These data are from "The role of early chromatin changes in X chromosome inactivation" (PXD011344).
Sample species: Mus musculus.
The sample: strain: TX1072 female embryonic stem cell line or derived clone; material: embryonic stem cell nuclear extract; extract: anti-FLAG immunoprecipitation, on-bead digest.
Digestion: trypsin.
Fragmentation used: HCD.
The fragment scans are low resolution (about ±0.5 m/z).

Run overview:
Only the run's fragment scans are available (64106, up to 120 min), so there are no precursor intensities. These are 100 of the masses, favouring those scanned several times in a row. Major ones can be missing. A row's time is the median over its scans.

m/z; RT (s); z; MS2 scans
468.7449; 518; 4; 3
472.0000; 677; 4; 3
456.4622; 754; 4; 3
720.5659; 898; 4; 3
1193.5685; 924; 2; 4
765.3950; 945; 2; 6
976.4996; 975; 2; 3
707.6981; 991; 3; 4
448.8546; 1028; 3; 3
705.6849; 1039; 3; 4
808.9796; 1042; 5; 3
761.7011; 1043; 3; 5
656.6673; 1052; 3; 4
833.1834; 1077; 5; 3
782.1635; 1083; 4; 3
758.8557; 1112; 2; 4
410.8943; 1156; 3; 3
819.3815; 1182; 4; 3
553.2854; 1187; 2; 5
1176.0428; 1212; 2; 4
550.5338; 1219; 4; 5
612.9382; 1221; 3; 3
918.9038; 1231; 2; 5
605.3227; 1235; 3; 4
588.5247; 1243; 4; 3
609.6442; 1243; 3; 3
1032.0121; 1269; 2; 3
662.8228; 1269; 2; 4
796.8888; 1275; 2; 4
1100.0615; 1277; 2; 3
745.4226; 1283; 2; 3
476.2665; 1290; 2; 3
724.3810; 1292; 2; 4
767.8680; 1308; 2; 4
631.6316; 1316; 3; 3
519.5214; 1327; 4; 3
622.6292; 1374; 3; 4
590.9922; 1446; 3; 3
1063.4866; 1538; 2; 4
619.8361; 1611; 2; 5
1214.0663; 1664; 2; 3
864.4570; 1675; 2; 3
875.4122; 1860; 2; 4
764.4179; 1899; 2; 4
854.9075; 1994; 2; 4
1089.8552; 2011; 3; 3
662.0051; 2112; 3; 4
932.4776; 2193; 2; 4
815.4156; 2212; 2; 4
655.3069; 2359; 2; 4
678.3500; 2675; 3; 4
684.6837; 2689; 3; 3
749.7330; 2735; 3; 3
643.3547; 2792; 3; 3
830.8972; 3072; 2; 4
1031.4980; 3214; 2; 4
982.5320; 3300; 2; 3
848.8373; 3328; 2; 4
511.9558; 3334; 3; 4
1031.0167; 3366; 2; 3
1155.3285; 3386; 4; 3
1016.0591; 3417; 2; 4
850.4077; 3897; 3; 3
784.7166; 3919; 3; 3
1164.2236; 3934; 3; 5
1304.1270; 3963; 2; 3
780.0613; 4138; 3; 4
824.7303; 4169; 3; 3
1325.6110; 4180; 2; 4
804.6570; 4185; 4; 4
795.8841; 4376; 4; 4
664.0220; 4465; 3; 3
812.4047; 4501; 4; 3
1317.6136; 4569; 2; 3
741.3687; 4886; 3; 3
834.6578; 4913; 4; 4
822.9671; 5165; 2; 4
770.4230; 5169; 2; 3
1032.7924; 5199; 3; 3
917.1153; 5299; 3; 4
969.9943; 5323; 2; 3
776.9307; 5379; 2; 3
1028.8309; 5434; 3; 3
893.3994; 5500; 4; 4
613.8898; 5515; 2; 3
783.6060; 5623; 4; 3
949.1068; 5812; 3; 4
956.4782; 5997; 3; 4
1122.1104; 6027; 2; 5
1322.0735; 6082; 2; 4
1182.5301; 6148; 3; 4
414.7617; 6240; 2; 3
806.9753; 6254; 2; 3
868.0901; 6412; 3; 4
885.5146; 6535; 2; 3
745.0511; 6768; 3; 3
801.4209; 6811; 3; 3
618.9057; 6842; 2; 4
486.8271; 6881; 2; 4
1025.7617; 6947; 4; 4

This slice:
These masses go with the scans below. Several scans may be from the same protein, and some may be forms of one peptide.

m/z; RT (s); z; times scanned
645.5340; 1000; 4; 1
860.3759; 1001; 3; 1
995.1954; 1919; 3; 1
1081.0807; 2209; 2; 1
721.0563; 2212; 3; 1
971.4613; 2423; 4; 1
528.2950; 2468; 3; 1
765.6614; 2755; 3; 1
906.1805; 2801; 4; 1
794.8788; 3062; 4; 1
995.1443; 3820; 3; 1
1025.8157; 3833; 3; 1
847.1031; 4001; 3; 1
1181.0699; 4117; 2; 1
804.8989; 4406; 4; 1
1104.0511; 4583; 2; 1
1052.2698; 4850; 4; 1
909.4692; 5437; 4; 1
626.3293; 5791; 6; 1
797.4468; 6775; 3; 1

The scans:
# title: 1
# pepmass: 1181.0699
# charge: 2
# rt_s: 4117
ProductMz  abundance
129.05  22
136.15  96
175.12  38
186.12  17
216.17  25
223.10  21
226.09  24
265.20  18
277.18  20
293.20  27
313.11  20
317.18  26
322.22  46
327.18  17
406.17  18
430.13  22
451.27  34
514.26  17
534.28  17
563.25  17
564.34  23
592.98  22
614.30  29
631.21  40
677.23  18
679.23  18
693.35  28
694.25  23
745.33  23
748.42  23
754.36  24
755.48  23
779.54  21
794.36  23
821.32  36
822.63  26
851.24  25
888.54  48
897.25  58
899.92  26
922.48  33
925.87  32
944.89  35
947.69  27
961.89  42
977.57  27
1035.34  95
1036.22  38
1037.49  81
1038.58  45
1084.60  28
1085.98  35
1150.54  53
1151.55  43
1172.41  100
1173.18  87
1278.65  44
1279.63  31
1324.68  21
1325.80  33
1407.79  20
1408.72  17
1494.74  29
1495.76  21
Peaks accounted for: 1172.41 p-H2O++; 1035.34 y17++; 1037.49 y8+; 897.25 y15++; 1150.54 y9+; 322.22 y2+; 1038.58 y8+ iso1; 1278.65 y10+; 1151.55 y9+ iso1; 961.89 y16++; 175.12 y1+; 821.32 y6+; 451.27 y3+; 1279.63 y10+ iso1; 1494.74 y12+; 693.35 y5+; 293.20 b2+; 754.36 b6+; 564.34 y4+; 1495.76 y12+ iso1; 1324.68 b11+; 1407.79 y11+; 679.23 b5-H2O+; 265.20 a2+; 1408.72 y11+ iso1
Best hit: YEFEQGLSEKLSEQELEFR
ID confidence: secure, 99%
Not ruled out: none in contention
From: MICOS complex subunit Mic60 (Immt, Q8CAQ8)

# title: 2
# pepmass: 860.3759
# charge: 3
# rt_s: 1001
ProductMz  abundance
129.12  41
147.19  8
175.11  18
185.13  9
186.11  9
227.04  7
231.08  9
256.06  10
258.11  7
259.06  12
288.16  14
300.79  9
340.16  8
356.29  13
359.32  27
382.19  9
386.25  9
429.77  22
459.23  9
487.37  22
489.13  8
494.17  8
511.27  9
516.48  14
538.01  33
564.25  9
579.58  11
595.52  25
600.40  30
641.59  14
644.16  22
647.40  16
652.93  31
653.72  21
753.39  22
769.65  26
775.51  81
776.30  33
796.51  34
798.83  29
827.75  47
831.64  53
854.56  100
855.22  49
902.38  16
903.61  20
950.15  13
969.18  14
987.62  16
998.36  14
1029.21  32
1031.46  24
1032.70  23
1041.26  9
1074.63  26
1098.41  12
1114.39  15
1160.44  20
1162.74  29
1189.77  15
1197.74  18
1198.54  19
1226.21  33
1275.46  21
Peaks accounted for: 854.56 p-H2O+++; 129.12 b3++; 538.01 y9++; 1226.21 y21++; 652.93 y11++; 600.40 y5+; 798.83 y20+++; 359.32 y3+; 1074.63 y9+; 595.52 y10++; 1031.46 b9+; 753.39 b13++; 487.37 y4+; 429.77 y7++ or y11-H2O+++; 1275.46 b11+; 1160.44 b10+; 175.11 y1+; 1197.74 y20++; 902.38 b8+; 987.62 y8+; 1189.77 y10+; 516.48 b9++; 288.16 y2+; 386.25 b4+; 300.79 y5++; 258.11 b5++
Best hit: KGAEEEEEEEDDDSEEEIKAIR
ID confidence: secure, 99%
Not ruled out: none in contention
From: Dematin (Dmtn, Q9WV69)

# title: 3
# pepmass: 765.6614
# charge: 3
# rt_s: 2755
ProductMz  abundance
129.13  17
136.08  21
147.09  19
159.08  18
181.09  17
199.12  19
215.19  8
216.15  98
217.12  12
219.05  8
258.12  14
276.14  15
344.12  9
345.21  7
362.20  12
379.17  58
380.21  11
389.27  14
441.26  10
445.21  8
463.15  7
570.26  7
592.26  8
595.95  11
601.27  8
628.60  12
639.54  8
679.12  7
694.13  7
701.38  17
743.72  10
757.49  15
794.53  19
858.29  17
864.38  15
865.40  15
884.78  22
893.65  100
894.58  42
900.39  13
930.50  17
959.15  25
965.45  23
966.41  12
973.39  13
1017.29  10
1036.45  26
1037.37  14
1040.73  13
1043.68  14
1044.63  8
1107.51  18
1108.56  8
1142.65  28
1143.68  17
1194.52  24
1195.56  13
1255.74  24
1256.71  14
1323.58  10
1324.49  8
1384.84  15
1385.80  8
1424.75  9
Peaks accounted for: 893.65 y15++; 216.15 b2+; 379.17 b3+; 1036.45 y8+; 959.15 y16++; 1194.52 y10+; 965.45 y7+; 136.08 imm(Y); 199.12 b2-NH3+; 794.53 y13++; 1107.51 y9+; 701.38 y5+; 864.38 y6+; 1037.37 y8+ iso1; 1195.56 y10+ iso1; 1040.73 y17++; 966.41 y7+ iso1; 362.20 b3-NH3+; 380.21 b3+ iso1; 595.95 y15+++; 441.26 y3+; 1323.58 y11+; 1424.75 y12+; 1324.49 y11+ iso1; 1108.56 y9+ iso1; 639.54 y16+++; 570.26 y4+; 694.13 y17+++
Best hit: SQYMPTYTESAATYMEHER
ID confidence: secure, 99%
Not ruled out: none in contention
From: BCLAF1 and THRAP3 family member 3 (Bclaf3, A2AG58)

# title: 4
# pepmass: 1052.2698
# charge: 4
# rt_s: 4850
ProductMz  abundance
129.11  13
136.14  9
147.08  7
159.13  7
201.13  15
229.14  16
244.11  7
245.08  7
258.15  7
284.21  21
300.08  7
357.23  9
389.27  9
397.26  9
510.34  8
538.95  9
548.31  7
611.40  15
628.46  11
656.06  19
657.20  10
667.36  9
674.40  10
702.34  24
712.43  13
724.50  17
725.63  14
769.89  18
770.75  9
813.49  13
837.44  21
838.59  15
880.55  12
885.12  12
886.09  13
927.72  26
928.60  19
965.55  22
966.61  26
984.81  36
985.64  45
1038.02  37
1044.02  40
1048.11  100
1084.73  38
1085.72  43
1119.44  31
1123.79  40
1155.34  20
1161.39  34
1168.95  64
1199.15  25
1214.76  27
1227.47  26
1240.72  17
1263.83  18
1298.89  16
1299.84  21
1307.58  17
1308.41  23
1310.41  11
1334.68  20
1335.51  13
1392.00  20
Peaks accounted for: 1048.11 p-H2O++++; 1168.95 y30+++; 1123.79 b29+++; 984.81 b17++; 1119.44 y19++; 1214.76 y31+++; 966.61 y8+; 702.34 b6+; 284.21 y2+; 837.44 y7+; 1334.68 y23++; 656.06 b11++; 1263.83 y32+++; 769.89 b13++; 724.50 y6+; 1240.72 y21++; 611.40 y5+; 813.49 b14++ or b21+++; 712.43 b12++; 129.11 y1-H2O+; 885.12 y15++; 880.55 b8-H2O+; 674.40 a6+; 397.26 y3+; 510.34 y4+; 147.08 y1+
Best hit: TSDNFHPVFQHLDSTQNPEN[Deamidated]KPTEEFAQEIITLIHK
ID confidence: outside chance, 35%
Not ruled out: TSDNFHPVFQHLDSTQNPENKPTEEFAQ[Deamidated]EIITLIHK (outside chance, 25%); TSDNFHPVFQHLDSTQNPENKPTEEFAQEIITLIHK picked at isotope +1 (outside chance, 15%); TSDNFHPVFQHLDSTQN[Deamidated]PENKPTEEFAQEIITLIHK (outside chance, 10%); something unlisted (outside chance, 15%)
From: BCLAF1 and THRAP3 family member 3 (Bclaf3, A2AG58)

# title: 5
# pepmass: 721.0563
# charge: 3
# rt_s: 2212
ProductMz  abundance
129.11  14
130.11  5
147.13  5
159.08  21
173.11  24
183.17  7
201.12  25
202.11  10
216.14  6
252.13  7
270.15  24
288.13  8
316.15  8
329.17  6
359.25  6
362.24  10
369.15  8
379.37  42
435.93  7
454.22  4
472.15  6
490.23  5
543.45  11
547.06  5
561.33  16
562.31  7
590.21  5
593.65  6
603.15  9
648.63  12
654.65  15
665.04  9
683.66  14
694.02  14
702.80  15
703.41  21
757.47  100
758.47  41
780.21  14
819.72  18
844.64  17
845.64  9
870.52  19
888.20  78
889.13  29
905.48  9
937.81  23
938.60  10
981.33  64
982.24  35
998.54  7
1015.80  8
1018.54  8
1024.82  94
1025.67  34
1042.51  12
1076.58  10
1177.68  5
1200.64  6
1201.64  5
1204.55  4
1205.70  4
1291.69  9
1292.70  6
Peaks accounted for: 757.47 y7+; 1024.82 y19++; 888.20 y16++; 981.33 y18++; 379.37 y7++; 758.47 y7+ iso1; 201.12 b2+; 270.15 b3-H2O+; 173.11 a2+; 937.81 y17++; 870.52 y8+; 844.64 y15++; 561.33 y5+; 654.65 y18+++; 702.80 b13++; 694.02 b13-H2O++; 129.11 y1-H2O+; 780.21 y14++; 683.66 y19+++; 543.45 y10++; 1076.58 b10+; 362.24 y3+; 1291.69 b12+; 665.04 y12++; 1015.80 y19-H2O++; 288.13 b3+; 369.15 b4-H2O+; 562.31 y5+ iso1; 183.17 b2-H2O+; 435.93 y8++; 998.54 y9+; 1292.70 b12+ iso1; 1200.64 y11+; 359.25 a4+; 147.13 y1+; 490.23 y4+; 1201.64 y11+ iso1
Best hit: ISSVSEVMKDSKLPVAQSQK
ID confidence: secure, 99%
Not ruled out: none in contention
From: MICOS complex subunit Mic60 (Immt, Q8CAQ8)

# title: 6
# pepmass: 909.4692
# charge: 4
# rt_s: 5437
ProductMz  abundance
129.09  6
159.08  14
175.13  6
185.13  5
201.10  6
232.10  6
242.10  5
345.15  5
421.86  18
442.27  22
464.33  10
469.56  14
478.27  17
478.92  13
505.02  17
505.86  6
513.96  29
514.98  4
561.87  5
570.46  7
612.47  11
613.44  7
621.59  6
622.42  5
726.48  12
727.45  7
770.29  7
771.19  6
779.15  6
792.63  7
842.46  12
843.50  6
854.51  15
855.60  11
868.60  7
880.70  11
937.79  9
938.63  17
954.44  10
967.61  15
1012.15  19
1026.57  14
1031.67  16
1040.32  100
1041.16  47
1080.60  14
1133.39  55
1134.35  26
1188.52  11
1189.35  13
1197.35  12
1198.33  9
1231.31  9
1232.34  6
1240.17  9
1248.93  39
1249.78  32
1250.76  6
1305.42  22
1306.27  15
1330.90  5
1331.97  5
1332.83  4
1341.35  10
Peaks accounted for: 1040.32 y19++; 1133.39 y20++; 1248.93 y22++; 513.96 b10++; 1305.42 y23++; 442.27 y4+; 421.86 b8++; 478.27 b9++; 967.61 y9+; 854.51 y8+; 159.08 imm(W); 1026.57 b10+; 1080.60 y10+; 842.46 b8+; 1197.35 y21++; 726.48 y7+; 880.70 y16++; 612.47 y6+; 570.46 b11++; 727.45 y7+ iso1; 175.13 y1+; 843.50 b8+ iso1; 779.15 b14++; 1330.90 y12+; 1331.97 y12+ iso1; 242.10 b2+; 345.15 y3+
Best hit: QIKETGANLAICQWGFDDEANHLLLQNGLPAVR
ID confidence: secure, 99%
Not ruled out: none in contention
From: T-complex protein 1 subunit epsilon (Cct5, P80316)

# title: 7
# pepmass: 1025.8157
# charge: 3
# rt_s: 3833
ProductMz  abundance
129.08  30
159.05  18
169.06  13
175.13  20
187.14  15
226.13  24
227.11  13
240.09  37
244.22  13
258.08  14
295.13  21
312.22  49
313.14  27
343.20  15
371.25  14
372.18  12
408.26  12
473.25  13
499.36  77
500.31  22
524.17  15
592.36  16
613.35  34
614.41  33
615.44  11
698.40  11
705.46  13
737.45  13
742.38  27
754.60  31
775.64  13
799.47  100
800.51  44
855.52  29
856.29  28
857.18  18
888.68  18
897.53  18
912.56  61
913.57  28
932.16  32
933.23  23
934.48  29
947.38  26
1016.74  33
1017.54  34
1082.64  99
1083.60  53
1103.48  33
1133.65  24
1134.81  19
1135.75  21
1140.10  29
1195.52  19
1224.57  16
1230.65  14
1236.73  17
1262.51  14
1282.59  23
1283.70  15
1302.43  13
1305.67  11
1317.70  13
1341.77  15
Peaks accounted for: 799.47 y7+; 1082.64 y10+; 499.36 y4+; 912.56 y8+; 1083.60 y10+ iso1; 800.51 y7+ iso1; 614.41 y5+; 932.16 b17-H2O++; 754.60 y14++; 913.57 y8+ iso1; 742.38 y6+; 947.38 b9+; 1133.65 y20++; 500.31 y4+ iso1; 175.13 y1+; 1195.52 a11+; 897.53 b16++; 473.25 b5-H2O+; 615.44 y5+ iso1
Best hit: TSNSTESCHLYEESPQSIGLLGQDPNLR
ID confidence: probable, 90%
Not ruled out: none in contention
From: Protein TASOR (Tasor, Q69ZR9)

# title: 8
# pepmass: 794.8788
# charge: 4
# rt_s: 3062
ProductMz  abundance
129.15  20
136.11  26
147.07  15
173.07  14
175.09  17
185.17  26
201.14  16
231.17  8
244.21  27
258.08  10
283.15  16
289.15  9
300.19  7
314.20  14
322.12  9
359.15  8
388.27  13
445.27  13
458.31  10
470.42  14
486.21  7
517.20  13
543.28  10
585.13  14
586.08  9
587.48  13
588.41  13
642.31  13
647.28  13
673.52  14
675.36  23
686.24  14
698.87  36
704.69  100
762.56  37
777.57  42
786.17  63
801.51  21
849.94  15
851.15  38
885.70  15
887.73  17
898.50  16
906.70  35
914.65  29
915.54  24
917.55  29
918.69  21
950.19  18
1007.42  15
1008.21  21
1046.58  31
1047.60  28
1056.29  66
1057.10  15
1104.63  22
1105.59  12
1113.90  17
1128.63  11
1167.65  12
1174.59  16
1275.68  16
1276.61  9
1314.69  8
Peaks accounted for: 704.69 y18+++; 1056.29 y18++; 777.57 y13++; 851.15 y14++; 244.21 y2+; 136.11 imm(Y); 1104.63 y19-H2O++; 129.15 y1-H2O+; 1113.90 y19++; 201.14 b2+; 147.07 y1+; 1007.42 y17++; 173.07 a2+; 686.24 y6+; 458.31 b4+; 486.21 y4+
Best hit: LSQEYESIDPGQQFTWEHSNLEANKPK picked at isotope +1
ID confidence: uncertain, 40%
Not ruled out: LSQEYESIDPGQQFTWEHSN[Deamidated]LEANKPK (outside chance, 25%); LSQEYESIDPGQQ[Deamidated]FTWEHSNLEANKPK (outside chance, 15%); LSQEYESIDPGQ[Deamidated]QFTWEHSNLEANKPK (outside chance, 5%); something unlisted (outside chance, 15%)
From: Receptor-type tyrosine-protein phosphatase S (Ptprs, B0V2N1)

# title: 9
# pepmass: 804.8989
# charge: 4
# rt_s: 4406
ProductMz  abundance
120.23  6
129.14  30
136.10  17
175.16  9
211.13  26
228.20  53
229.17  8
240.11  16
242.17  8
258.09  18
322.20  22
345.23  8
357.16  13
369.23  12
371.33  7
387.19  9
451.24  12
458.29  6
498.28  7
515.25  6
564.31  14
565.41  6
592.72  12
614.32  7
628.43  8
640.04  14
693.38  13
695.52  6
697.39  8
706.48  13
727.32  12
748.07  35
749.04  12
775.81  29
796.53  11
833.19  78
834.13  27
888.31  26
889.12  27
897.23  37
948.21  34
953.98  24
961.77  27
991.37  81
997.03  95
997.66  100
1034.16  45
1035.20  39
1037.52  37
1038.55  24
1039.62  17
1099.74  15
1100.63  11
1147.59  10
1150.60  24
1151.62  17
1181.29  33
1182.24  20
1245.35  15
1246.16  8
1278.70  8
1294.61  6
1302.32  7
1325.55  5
Peaks accounted for: 997.03 y24+++; 833.19 y14++; 228.20 b2+; 1037.52 y8+; 897.23 y15++; 748.07 y12++; 1181.29 y19++; 961.77 y16++; 211.13 b2-NH3+; 1038.55 y8+ iso1; 953.98 y23+++; 1150.60 y9+; 322.20 y2+; 136.10 imm(Y); 1151.62 y9+ iso1; 1099.74 y18++; 1245.35 y20++; 640.04 y10++; 564.31 y4+; 693.38 y5+; 357.16 b3+; 451.24 y3+; 727.32 b6+; 1147.59 b9+; 175.16 y1+; 1278.70 y10+; 614.32 b5+; 120.23 imm(F); 1294.61 b10+; 565.41 y4+ iso1
Best hit: VQEQELKYEFEQGLSEKLSEQELEFR picked at isotope +1
ID confidence: probable, 90%
Not ruled out: none in contention
From: MICOS complex subunit Mic60 (Immt, Q8CAQ8)

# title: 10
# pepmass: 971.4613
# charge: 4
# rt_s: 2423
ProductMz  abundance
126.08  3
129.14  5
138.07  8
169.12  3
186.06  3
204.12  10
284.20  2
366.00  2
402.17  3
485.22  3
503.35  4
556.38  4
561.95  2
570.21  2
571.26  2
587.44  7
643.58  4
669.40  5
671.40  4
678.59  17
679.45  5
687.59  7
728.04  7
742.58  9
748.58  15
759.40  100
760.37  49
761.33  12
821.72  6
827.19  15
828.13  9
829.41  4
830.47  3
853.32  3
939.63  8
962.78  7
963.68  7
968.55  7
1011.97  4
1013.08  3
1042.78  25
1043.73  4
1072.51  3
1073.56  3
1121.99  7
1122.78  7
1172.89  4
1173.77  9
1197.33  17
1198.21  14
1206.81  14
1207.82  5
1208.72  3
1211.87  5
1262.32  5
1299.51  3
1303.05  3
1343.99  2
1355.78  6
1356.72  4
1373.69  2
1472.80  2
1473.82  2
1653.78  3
Peaks accounted for: 759.40 y7+; 760.37 y7+ iso1; 1042.78 y30+++; 678.59 b15-H2O++; 1197.33 y22-H2O++; 748.58 y20+++; 204.12 y2+; 742.58 y20-H2O+++ or y7-NH3+; 1173.77 b13+; 939.63 b11-H2O+; 687.59 b15++; 587.44 b13++; 129.14 y1-H2O+; 503.35 b5+; 671.40 b7+; 829.41 b9+; 1072.51 b12+; 402.17 b4+; 186.06 y2-H2O+; 485.22 b5-H2O+; 1373.69 b15+; 1472.80 b16+; 1473.82 b16+ iso1
Best hit: TKGDTPASAAGDTLSVPAPAVQHEDTIKTEC[Dioxidation]PNTNEGK
ID confidence: outside chance, 30%
Not ruled out: something unlisted (favoured, 70%)
From: a variant or close relative of MICOS complex subunit Mic60 (Immt, Q8CAQ8), if the peptide is right

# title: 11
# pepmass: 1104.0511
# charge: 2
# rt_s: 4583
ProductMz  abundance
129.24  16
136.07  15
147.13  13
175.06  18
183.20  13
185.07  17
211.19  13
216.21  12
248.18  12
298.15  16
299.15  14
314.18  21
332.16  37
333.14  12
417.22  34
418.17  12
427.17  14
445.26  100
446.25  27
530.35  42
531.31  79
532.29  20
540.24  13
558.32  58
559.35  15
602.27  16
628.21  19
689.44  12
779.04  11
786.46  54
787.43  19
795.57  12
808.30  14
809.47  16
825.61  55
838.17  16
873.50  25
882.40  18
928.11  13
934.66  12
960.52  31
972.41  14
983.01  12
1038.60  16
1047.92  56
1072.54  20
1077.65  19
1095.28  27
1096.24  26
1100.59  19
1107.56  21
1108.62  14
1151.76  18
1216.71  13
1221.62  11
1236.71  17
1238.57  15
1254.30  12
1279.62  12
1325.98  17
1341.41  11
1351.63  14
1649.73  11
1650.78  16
Peaks accounted for: 445.26 b4+; 531.31 y5+; 558.32 b5+; 1047.92 y20++; 825.61 y16++; 786.46 y8+; 530.35 a5+; 417.22 a4+ or y4-NH3+; 960.52 y10+; 446.25 b4+ iso1; 1095.28 p-H2O++; 873.50 y9+; 1107.56 y11+; 1072.54 a10+; 532.29 y5+ iso1; 787.43 y8+ iso1; 1100.59 b10+; 882.40 y17++; 1236.71 y12+; 602.27 y6+; 298.15 b3+; 559.35 b5+ iso1; 427.17 b4-H2O+; 1108.62 y11+ iso1; 1351.63 y13+; 211.19 b2+; 183.20 a2+; 540.24 b5-H2O+; 147.13 y1+; 248.18 y2+; 689.44 y7+; 1649.73 y16+
Best hit: IPSFLPNSDEFSSPSAPSVTK
ID confidence: secure, 99%
Not ruled out: none in contention
From: A-kinase anchor protein 13 (Akap13, E9Q394)

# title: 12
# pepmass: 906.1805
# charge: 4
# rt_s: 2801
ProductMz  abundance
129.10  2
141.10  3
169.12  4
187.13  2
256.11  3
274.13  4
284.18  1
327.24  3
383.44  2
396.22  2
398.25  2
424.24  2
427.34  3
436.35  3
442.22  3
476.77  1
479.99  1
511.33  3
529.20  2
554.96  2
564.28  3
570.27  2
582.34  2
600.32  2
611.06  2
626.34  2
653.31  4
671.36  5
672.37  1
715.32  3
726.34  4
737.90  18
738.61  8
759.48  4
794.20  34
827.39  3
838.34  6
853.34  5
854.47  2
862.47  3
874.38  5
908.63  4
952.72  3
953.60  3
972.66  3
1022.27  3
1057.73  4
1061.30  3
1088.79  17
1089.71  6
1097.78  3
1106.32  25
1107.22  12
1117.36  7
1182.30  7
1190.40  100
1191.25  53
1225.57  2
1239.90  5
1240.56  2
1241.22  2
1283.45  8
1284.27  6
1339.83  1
Peaks accounted for: 1190.40 y22++; 794.20 y22+++; 1106.32 y20++; 737.90 y20+++; 1283.45 y24++; 1239.90 y23++; 671.36 b8+; 759.48 y7+; 274.13 b3+; 908.63 y16++; 653.31 b8-H2O+; 511.33 b6-H2O+; 256.11 b3-H2O+; 1022.27 y18++; 862.47 y8+; 442.22 b5+; 582.34 b7-H2O+; 424.24 b5-H2O+; 529.20 b6+; 600.32 b7+; 672.37 b8+ iso1
Best hit: GDTPASAAGDTLSVPAPAVQHEDTIKTECPNTNEGK
ID confidence: probable, 90%
Not ruled out: none in contention
From: a variant or close relative of MICOS complex subunit Mic60 (Immt, Q8CAQ8)

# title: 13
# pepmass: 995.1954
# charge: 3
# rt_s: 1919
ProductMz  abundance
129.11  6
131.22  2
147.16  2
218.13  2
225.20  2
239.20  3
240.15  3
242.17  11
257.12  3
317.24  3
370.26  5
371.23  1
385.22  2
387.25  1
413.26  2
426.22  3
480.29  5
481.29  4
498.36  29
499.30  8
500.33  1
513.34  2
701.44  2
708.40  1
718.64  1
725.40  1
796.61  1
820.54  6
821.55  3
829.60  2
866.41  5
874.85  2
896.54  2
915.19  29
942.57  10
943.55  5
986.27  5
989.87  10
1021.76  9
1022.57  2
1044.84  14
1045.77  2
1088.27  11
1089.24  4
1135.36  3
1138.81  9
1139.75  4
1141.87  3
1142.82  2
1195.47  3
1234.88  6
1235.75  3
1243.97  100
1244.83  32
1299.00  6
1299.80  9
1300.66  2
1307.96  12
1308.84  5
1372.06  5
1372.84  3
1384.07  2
Peaks accounted for: 1243.97 y26++; 915.19 y19-H2O++ or y28+++; 498.36 b4+; 1044.84 y22++; 1307.96 y27++; 1088.27 y23++; 242.17 b2+; 942.57 y10+; 1138.81 y24++; 1021.76 b20++; 129.11 y1-H2O+; 480.29 b4-H2O+; 1372.06 y28++; 943.55 y10+ iso1; 370.26 b3+; 1195.47 y25++; 317.24 y3+; 701.44 y7+; 896.54 b8+; 1384.07 b28++; 147.16 y1+; 371.23 b3+ iso1
Best hit: LQKQPLTSPGSVSSSRDSSVPGSPSSIVAK
ID confidence: probable, 90%
Not ruled out: none in contention
From: Dematin (Dmtn, Q9WV69)

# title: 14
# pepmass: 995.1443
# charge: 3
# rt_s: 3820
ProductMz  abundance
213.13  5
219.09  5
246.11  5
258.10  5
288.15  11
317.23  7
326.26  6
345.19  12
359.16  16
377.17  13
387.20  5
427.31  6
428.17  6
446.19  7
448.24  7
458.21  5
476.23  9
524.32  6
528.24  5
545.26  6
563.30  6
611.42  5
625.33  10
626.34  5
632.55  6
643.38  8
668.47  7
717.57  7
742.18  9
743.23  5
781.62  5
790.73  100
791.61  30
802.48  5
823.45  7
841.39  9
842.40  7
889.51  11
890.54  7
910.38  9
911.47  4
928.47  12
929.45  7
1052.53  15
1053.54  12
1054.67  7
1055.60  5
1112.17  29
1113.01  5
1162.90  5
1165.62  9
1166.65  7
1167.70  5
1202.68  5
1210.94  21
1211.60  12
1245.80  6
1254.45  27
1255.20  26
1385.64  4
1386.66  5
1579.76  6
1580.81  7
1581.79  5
Peaks accounted for: 790.73 y14++; 1254.45 y23++; 1210.94 y22++; 359.16 b4-H2O+; 1052.53 y9+; 377.17 b4+; 1053.54 y9+ iso1; 889.51 y8+; 288.15 b3-H2O+; 476.23 b5+; 841.39 b9-NH3+; 742.18 y13++ or b15-H2O++; 1165.62 y10+; 1166.65 y10+ iso1; 448.24 a5+; 317.23 y3+; 890.54 y8+ iso1; 563.30 b6+; 545.26 b6-H2O+; 458.21 b5-H2O+; 219.09 b2+; 802.48 y7+; 246.11 y2+
Best hit: MSSAVSPTPDITSEPPGYIYSSNFHAVK picked at isotope +1
ID confidence: outside chance, 35%
Not ruled out: something unlisted (favoured, 65%)
From: a variant or close relative of Sorbin and SH3 domain-containing protein 1 (Sorbs1, Q62417), if the peptide is right

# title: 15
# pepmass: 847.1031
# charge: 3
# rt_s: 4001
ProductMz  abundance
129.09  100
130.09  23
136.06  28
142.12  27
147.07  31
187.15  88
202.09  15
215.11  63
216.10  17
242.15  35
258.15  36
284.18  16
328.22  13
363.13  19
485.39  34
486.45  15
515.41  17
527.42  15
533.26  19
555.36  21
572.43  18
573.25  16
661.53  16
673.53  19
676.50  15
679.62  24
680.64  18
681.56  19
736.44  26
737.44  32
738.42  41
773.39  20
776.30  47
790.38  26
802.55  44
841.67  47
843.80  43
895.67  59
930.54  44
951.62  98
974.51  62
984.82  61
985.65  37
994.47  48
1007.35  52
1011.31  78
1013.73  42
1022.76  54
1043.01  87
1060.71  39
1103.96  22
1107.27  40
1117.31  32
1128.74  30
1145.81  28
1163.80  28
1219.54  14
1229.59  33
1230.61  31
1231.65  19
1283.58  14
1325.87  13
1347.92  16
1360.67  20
Peaks accounted for: 129.09 y1-H2O+; 187.15 a2+; 1043.01 y17++; 215.11 b2+; 738.42 y18+++; 1229.59 y10+; 737.44 b12++; 1230.61 y10+ iso1; 147.07 y1+; 136.06 imm(Y); 790.38 y7+; 679.62 y11++; 555.36 b5+; 773.39 y7-NH3+; 533.26 y5+; 363.13 y3+; 515.41 y5-H2O+; 661.53 y6+; 527.42 a5+; 328.22 b3+
Best hit: DVLKVQEQELKYEFEQGLSEK
ID confidence: secure, 99%
Not ruled out: none in contention
From: MICOS complex subunit Mic60 (Immt, Q8CAQ8)

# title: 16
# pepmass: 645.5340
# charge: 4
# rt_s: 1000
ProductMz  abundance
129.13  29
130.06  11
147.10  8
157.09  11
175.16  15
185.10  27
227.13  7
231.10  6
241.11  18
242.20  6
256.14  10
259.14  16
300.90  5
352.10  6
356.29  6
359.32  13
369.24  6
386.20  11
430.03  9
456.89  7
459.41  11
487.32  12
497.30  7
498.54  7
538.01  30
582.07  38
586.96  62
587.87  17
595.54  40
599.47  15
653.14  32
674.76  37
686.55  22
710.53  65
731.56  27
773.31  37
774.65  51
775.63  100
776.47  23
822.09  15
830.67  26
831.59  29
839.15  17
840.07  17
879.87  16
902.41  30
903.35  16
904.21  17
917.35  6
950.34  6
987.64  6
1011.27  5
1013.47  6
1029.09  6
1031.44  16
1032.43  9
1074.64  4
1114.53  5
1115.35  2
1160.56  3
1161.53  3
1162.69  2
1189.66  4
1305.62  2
Same neutral mass as scan 2, at another charge and at about the same time. Recurring here: scan 2's y4+, y5++, y8+, y9+, y9++, y10+, y10++ and y11++.
Peaks accounted for: 710.53 y12++; 774.65 y13++; 595.54 y10++; 773.31 b7+; 653.14 y11++; 538.01 y9++; 902.41 b8+; 129.13 b3++; 839.15 y14++; 904.21 y15++; 903.35 b8+ iso1; 1031.44 b9+; 175.16 y1+; 359.32 y3+; 487.32 y4+; 386.20 b4+; 157.09 y1-H2O+; 1032.43 b9+ iso1; 497.30 b5-H2O+; 1013.47 b9-H2O+; 369.24 b4-NH3+; 987.64 y8+; 300.90 y5++; 1074.64 y9+; 1189.66 y10+; 1160.56 b10+
Best hit: KGAEEEEEEEDDDSEEEIKAIR
ID confidence: secure, 99%
Not ruled out: none in contention
From: Dematin (Dmtn, Q9WV69)

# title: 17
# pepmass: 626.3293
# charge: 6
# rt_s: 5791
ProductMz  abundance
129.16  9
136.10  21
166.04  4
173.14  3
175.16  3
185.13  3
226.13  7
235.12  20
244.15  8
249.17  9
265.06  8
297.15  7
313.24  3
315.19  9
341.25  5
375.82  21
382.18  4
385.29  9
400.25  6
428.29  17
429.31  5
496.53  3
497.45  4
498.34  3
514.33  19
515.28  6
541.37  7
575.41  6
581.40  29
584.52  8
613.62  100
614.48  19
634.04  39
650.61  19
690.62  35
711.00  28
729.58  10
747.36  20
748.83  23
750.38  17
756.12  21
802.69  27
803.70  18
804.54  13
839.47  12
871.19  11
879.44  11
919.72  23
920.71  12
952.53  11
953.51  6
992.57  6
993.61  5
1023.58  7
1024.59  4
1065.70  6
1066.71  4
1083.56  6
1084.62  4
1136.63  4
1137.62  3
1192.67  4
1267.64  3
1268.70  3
Peaks accounted for: 613.62 y5+ or y15+++; 634.04 b11++; 690.62 b12++; 711.00 y17+++; 802.69 y13++; 748.83 y18+++; 919.72 y15++; 375.82 y6++; 136.10 imm(Y); 756.12 b13++; 514.33 y4+; 750.38 y6+; 428.29 b4+; 879.44 y7+; 952.53 y23+++; 871.19 y14++; 315.19 b3+; 385.29 y3+; 244.15 b2+; 226.13 b2-H2O+; 541.37 b5+; 297.15 b3-H2O+; 515.28 y4+ iso1; 992.57 y8+; 400.25 a4+; 429.31 b4+ iso1; 1192.67 y10+; 175.16 y1+
Best hit: DKAILDIERPDLMIYEPHFTYSLLEHVELPR
ID confidence: secure, 99%
Not ruled out: none in contention
From: Dematin (Dmtn, Q9WV69)

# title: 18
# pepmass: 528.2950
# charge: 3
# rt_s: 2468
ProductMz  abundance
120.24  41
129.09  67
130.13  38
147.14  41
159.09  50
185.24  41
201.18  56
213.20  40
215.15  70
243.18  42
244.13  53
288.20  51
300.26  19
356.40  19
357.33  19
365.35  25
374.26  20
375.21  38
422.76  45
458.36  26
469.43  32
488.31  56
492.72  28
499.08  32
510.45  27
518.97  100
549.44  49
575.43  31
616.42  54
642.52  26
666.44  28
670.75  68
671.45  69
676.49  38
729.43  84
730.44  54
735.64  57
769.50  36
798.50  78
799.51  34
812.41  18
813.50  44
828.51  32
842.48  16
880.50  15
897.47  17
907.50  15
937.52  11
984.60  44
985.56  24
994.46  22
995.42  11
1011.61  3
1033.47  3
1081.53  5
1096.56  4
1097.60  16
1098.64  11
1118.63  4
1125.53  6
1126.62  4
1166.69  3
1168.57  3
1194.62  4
Peaks accounted for: 798.50 y7+; 215.15 a2+; 670.75 y12++; 129.09 y1-H2O+; 735.64 y13++; 159.09 imm(W); 549.44 y10++; 984.60 y9+; 243.18 b2+; 147.14 y1+; 799.51 y7+ iso1; 499.08 b9++; 492.72 y9++; 642.52 y11++; 458.36 a4+; 985.56 y9+ iso1; 374.26 y3+; 357.33 y3-NH3+; 356.40 y3-H2O+; 897.47 y8+; 1097.60 y10+; 880.50 y8-NH3+; 1098.64 y10+ iso1
Best hit: IEGWLSVPNRGNIK
ID confidence: secure, 99%
Not ruled out: none in contention
From: Rho-associated protein kinase 1 (Rock1, P70335)

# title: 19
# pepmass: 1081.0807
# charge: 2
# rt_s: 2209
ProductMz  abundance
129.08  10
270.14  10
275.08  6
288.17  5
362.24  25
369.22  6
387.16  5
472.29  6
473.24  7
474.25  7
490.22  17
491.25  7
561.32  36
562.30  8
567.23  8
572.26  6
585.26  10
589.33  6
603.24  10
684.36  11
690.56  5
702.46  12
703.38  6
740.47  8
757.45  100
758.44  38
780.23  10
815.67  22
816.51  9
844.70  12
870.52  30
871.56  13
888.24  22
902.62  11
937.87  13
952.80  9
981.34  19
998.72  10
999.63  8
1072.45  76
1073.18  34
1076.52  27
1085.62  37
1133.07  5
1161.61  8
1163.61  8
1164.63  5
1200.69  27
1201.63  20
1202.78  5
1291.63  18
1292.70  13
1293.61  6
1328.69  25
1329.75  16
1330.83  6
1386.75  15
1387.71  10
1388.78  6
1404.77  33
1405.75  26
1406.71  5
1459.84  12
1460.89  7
The same neutral mass as scan 5, in a different charge state and at about the same time. The peaks in common include that scan's y8+, y9+, y11+, y14++, y15++, y16++, y17++ and y18++.
Peaks accounted for: 757.45 y7+; 1072.45 p-H2O++; 758.44 y7+ iso1; 1085.62 y10+; 561.32 y5+; 1404.77 b13+; 870.52 y8+; 1076.52 b10+; 1200.69 y11+; 1405.75 b13+ iso1; 362.24 y3+; 1328.69 y12+; 888.24 y16++; 1201.63 y11+ iso1; 981.34 y18++; 1291.63 b12+; 490.22 y4+; 1329.75 y12+ iso1; 1386.75 b13-H2O+; 1292.70 b12+ iso1; 871.56 y8+ iso1; 937.87 y17++; 1459.84 y13+; 844.70 y15++; 702.46 b7+; 684.36 b7-H2O+; 270.14 b3-H2O+; 780.23 y14++; 998.72 y9+; 585.26 b6-H2O+; 603.24 b6+; 129.08 y1-H2O+; 1163.61 b11+; 740.47 y7-NH3+; 562.30 y5+ iso1; 999.63 y9+ iso1; 491.25 y4+ iso1; 1460.89 y13+ iso1; 473.24 y4-NH3+; 474.25 b5+; 369.22 b4-H2O+; 275.08 y2+; 472.29 y4-H2O+; 703.38 b7+ iso1; 387.16 b4+; 288.17 b3+; 1164.63 b11+ iso1
Best hit: ISSVSEVMKDSKLPVAQSQK
ID confidence: secure, 99%
Not ruled out: none in contention
From: MICOS complex subunit Mic60 (Immt, Q8CAQ8)

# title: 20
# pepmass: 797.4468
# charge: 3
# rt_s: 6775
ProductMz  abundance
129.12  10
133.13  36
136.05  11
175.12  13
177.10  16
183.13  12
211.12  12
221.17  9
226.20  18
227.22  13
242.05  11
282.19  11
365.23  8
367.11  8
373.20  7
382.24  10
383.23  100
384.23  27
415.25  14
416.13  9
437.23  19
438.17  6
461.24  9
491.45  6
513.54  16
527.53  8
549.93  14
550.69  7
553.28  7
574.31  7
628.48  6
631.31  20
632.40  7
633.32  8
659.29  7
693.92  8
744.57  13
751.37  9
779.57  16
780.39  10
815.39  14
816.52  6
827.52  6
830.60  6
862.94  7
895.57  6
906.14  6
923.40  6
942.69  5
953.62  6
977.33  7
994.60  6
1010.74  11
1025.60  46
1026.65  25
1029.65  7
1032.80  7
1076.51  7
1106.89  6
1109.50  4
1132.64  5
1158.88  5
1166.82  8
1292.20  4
Peaks accounted for: 383.23 b10+++; 1025.60 y18++; 631.31 b11++; 175.12 y1+; 211.12 b2-NH3+; 461.24 b8++; 527.53 b5+; 373.20 y3-NH3+; 659.29 y5+; 574.31 b10++
Best hit: ARLVSQEHLLLSSPEALRQSR
ID confidence: uncertain, 60%
Not ruled out: something unlisted (uncertain, 40%)
From: Protein shisa-7 (Shisa7, Q8C3Q5), if the peptide is right

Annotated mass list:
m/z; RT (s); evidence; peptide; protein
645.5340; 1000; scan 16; KGAEEEEEEEDDDSEEEIKAIR; Dmtn
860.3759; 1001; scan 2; KGAEEEEEEEDDDSEEEIKAIR; Dmtn
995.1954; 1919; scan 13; LQKQPLTSPGSVSSSRDSSVPGSPSSIVAK; Dmtn
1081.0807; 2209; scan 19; ISSVSEVMKDSKLPVAQSQK; Immt
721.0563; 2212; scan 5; ISSVSEVMKDSKLPVAQSQK; Immt
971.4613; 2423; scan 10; TKGDTPASAAGDTLSVPAPAVQHEDTIKTEC[Dioxidation]PNTNEGK (only a guess); a variant or close relative of Immt, if the peptide is right
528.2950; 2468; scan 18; IEGWLSVPNRGNIK; Rock1
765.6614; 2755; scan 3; SQYMPTYTESAATYMEHER; Bclaf3
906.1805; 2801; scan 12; GDTPASAAGDTLSVPAPAVQHEDTIKTECPNTNEGK; a variant or close relative of Immt
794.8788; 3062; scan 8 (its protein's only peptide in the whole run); LSQEYESIDPGQQFTWEHSNLEANKPK picked at isotope +1 (modification uncertain); Ptprs (rests on one peptide)
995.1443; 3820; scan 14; MSSAVSPTPDITSEPPGYIYSSNFHAVK picked at isotope +1 (only a guess); a variant or close relative of Sorbs1, if the peptide is right
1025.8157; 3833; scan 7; TSNSTESCHLYEESPQSIGLLGQDPNLR; Tasor
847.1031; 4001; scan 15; DVLKVQEQELKYEFEQGLSEK; Immt
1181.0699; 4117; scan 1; YEFEQGLSEKLSEQELEFR; Immt
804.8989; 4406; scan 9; VQEQELKYEFEQGLSEKLSEQELEFR picked at isotope +1; Immt
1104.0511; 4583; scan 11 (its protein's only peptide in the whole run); IPSFLPNSDEFSSPSAPSVTK; Akap13 (rests on one peptide)
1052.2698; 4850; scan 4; TSDNFHPVFQHLDSTQNPEN[Deamidated]KPTEEFAQEIITLIHK (modification uncertain); Bclaf3
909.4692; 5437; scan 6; QIKETGANLAICQWGFDDEANHLLLQNGLPAVR; Cct5
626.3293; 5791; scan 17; DKAILDIERPDLMIYEPHFTYSLLEHVELPR; Dmtn
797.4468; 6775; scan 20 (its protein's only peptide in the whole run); ARLVSQEHLLLSSPEALRQSR (uncertain); Shisa7, if the peptide is right (rests on one peptide)

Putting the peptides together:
- Scans 1, 5, 9, 12, 15 and 19: 5 peptides of MICOS complex subunit Mic60 (Immt, Q8CAQ8) or of its close relatives. Scan 10 may belong here too.
- Scans 2, 13, 16 and 17: 3 peptides of Dematin (Dmtn, Q9WV69). These scans cover residues 4-33, 50-80 and 213-234 of its 405 residues.
- Scans 3 and 4: 2 peptides of BCLAF1 and THRAP3 family member 3 (Bclaf3, A2AG58). These scans cover residues 109-127 and 460-495 of its 752 residues.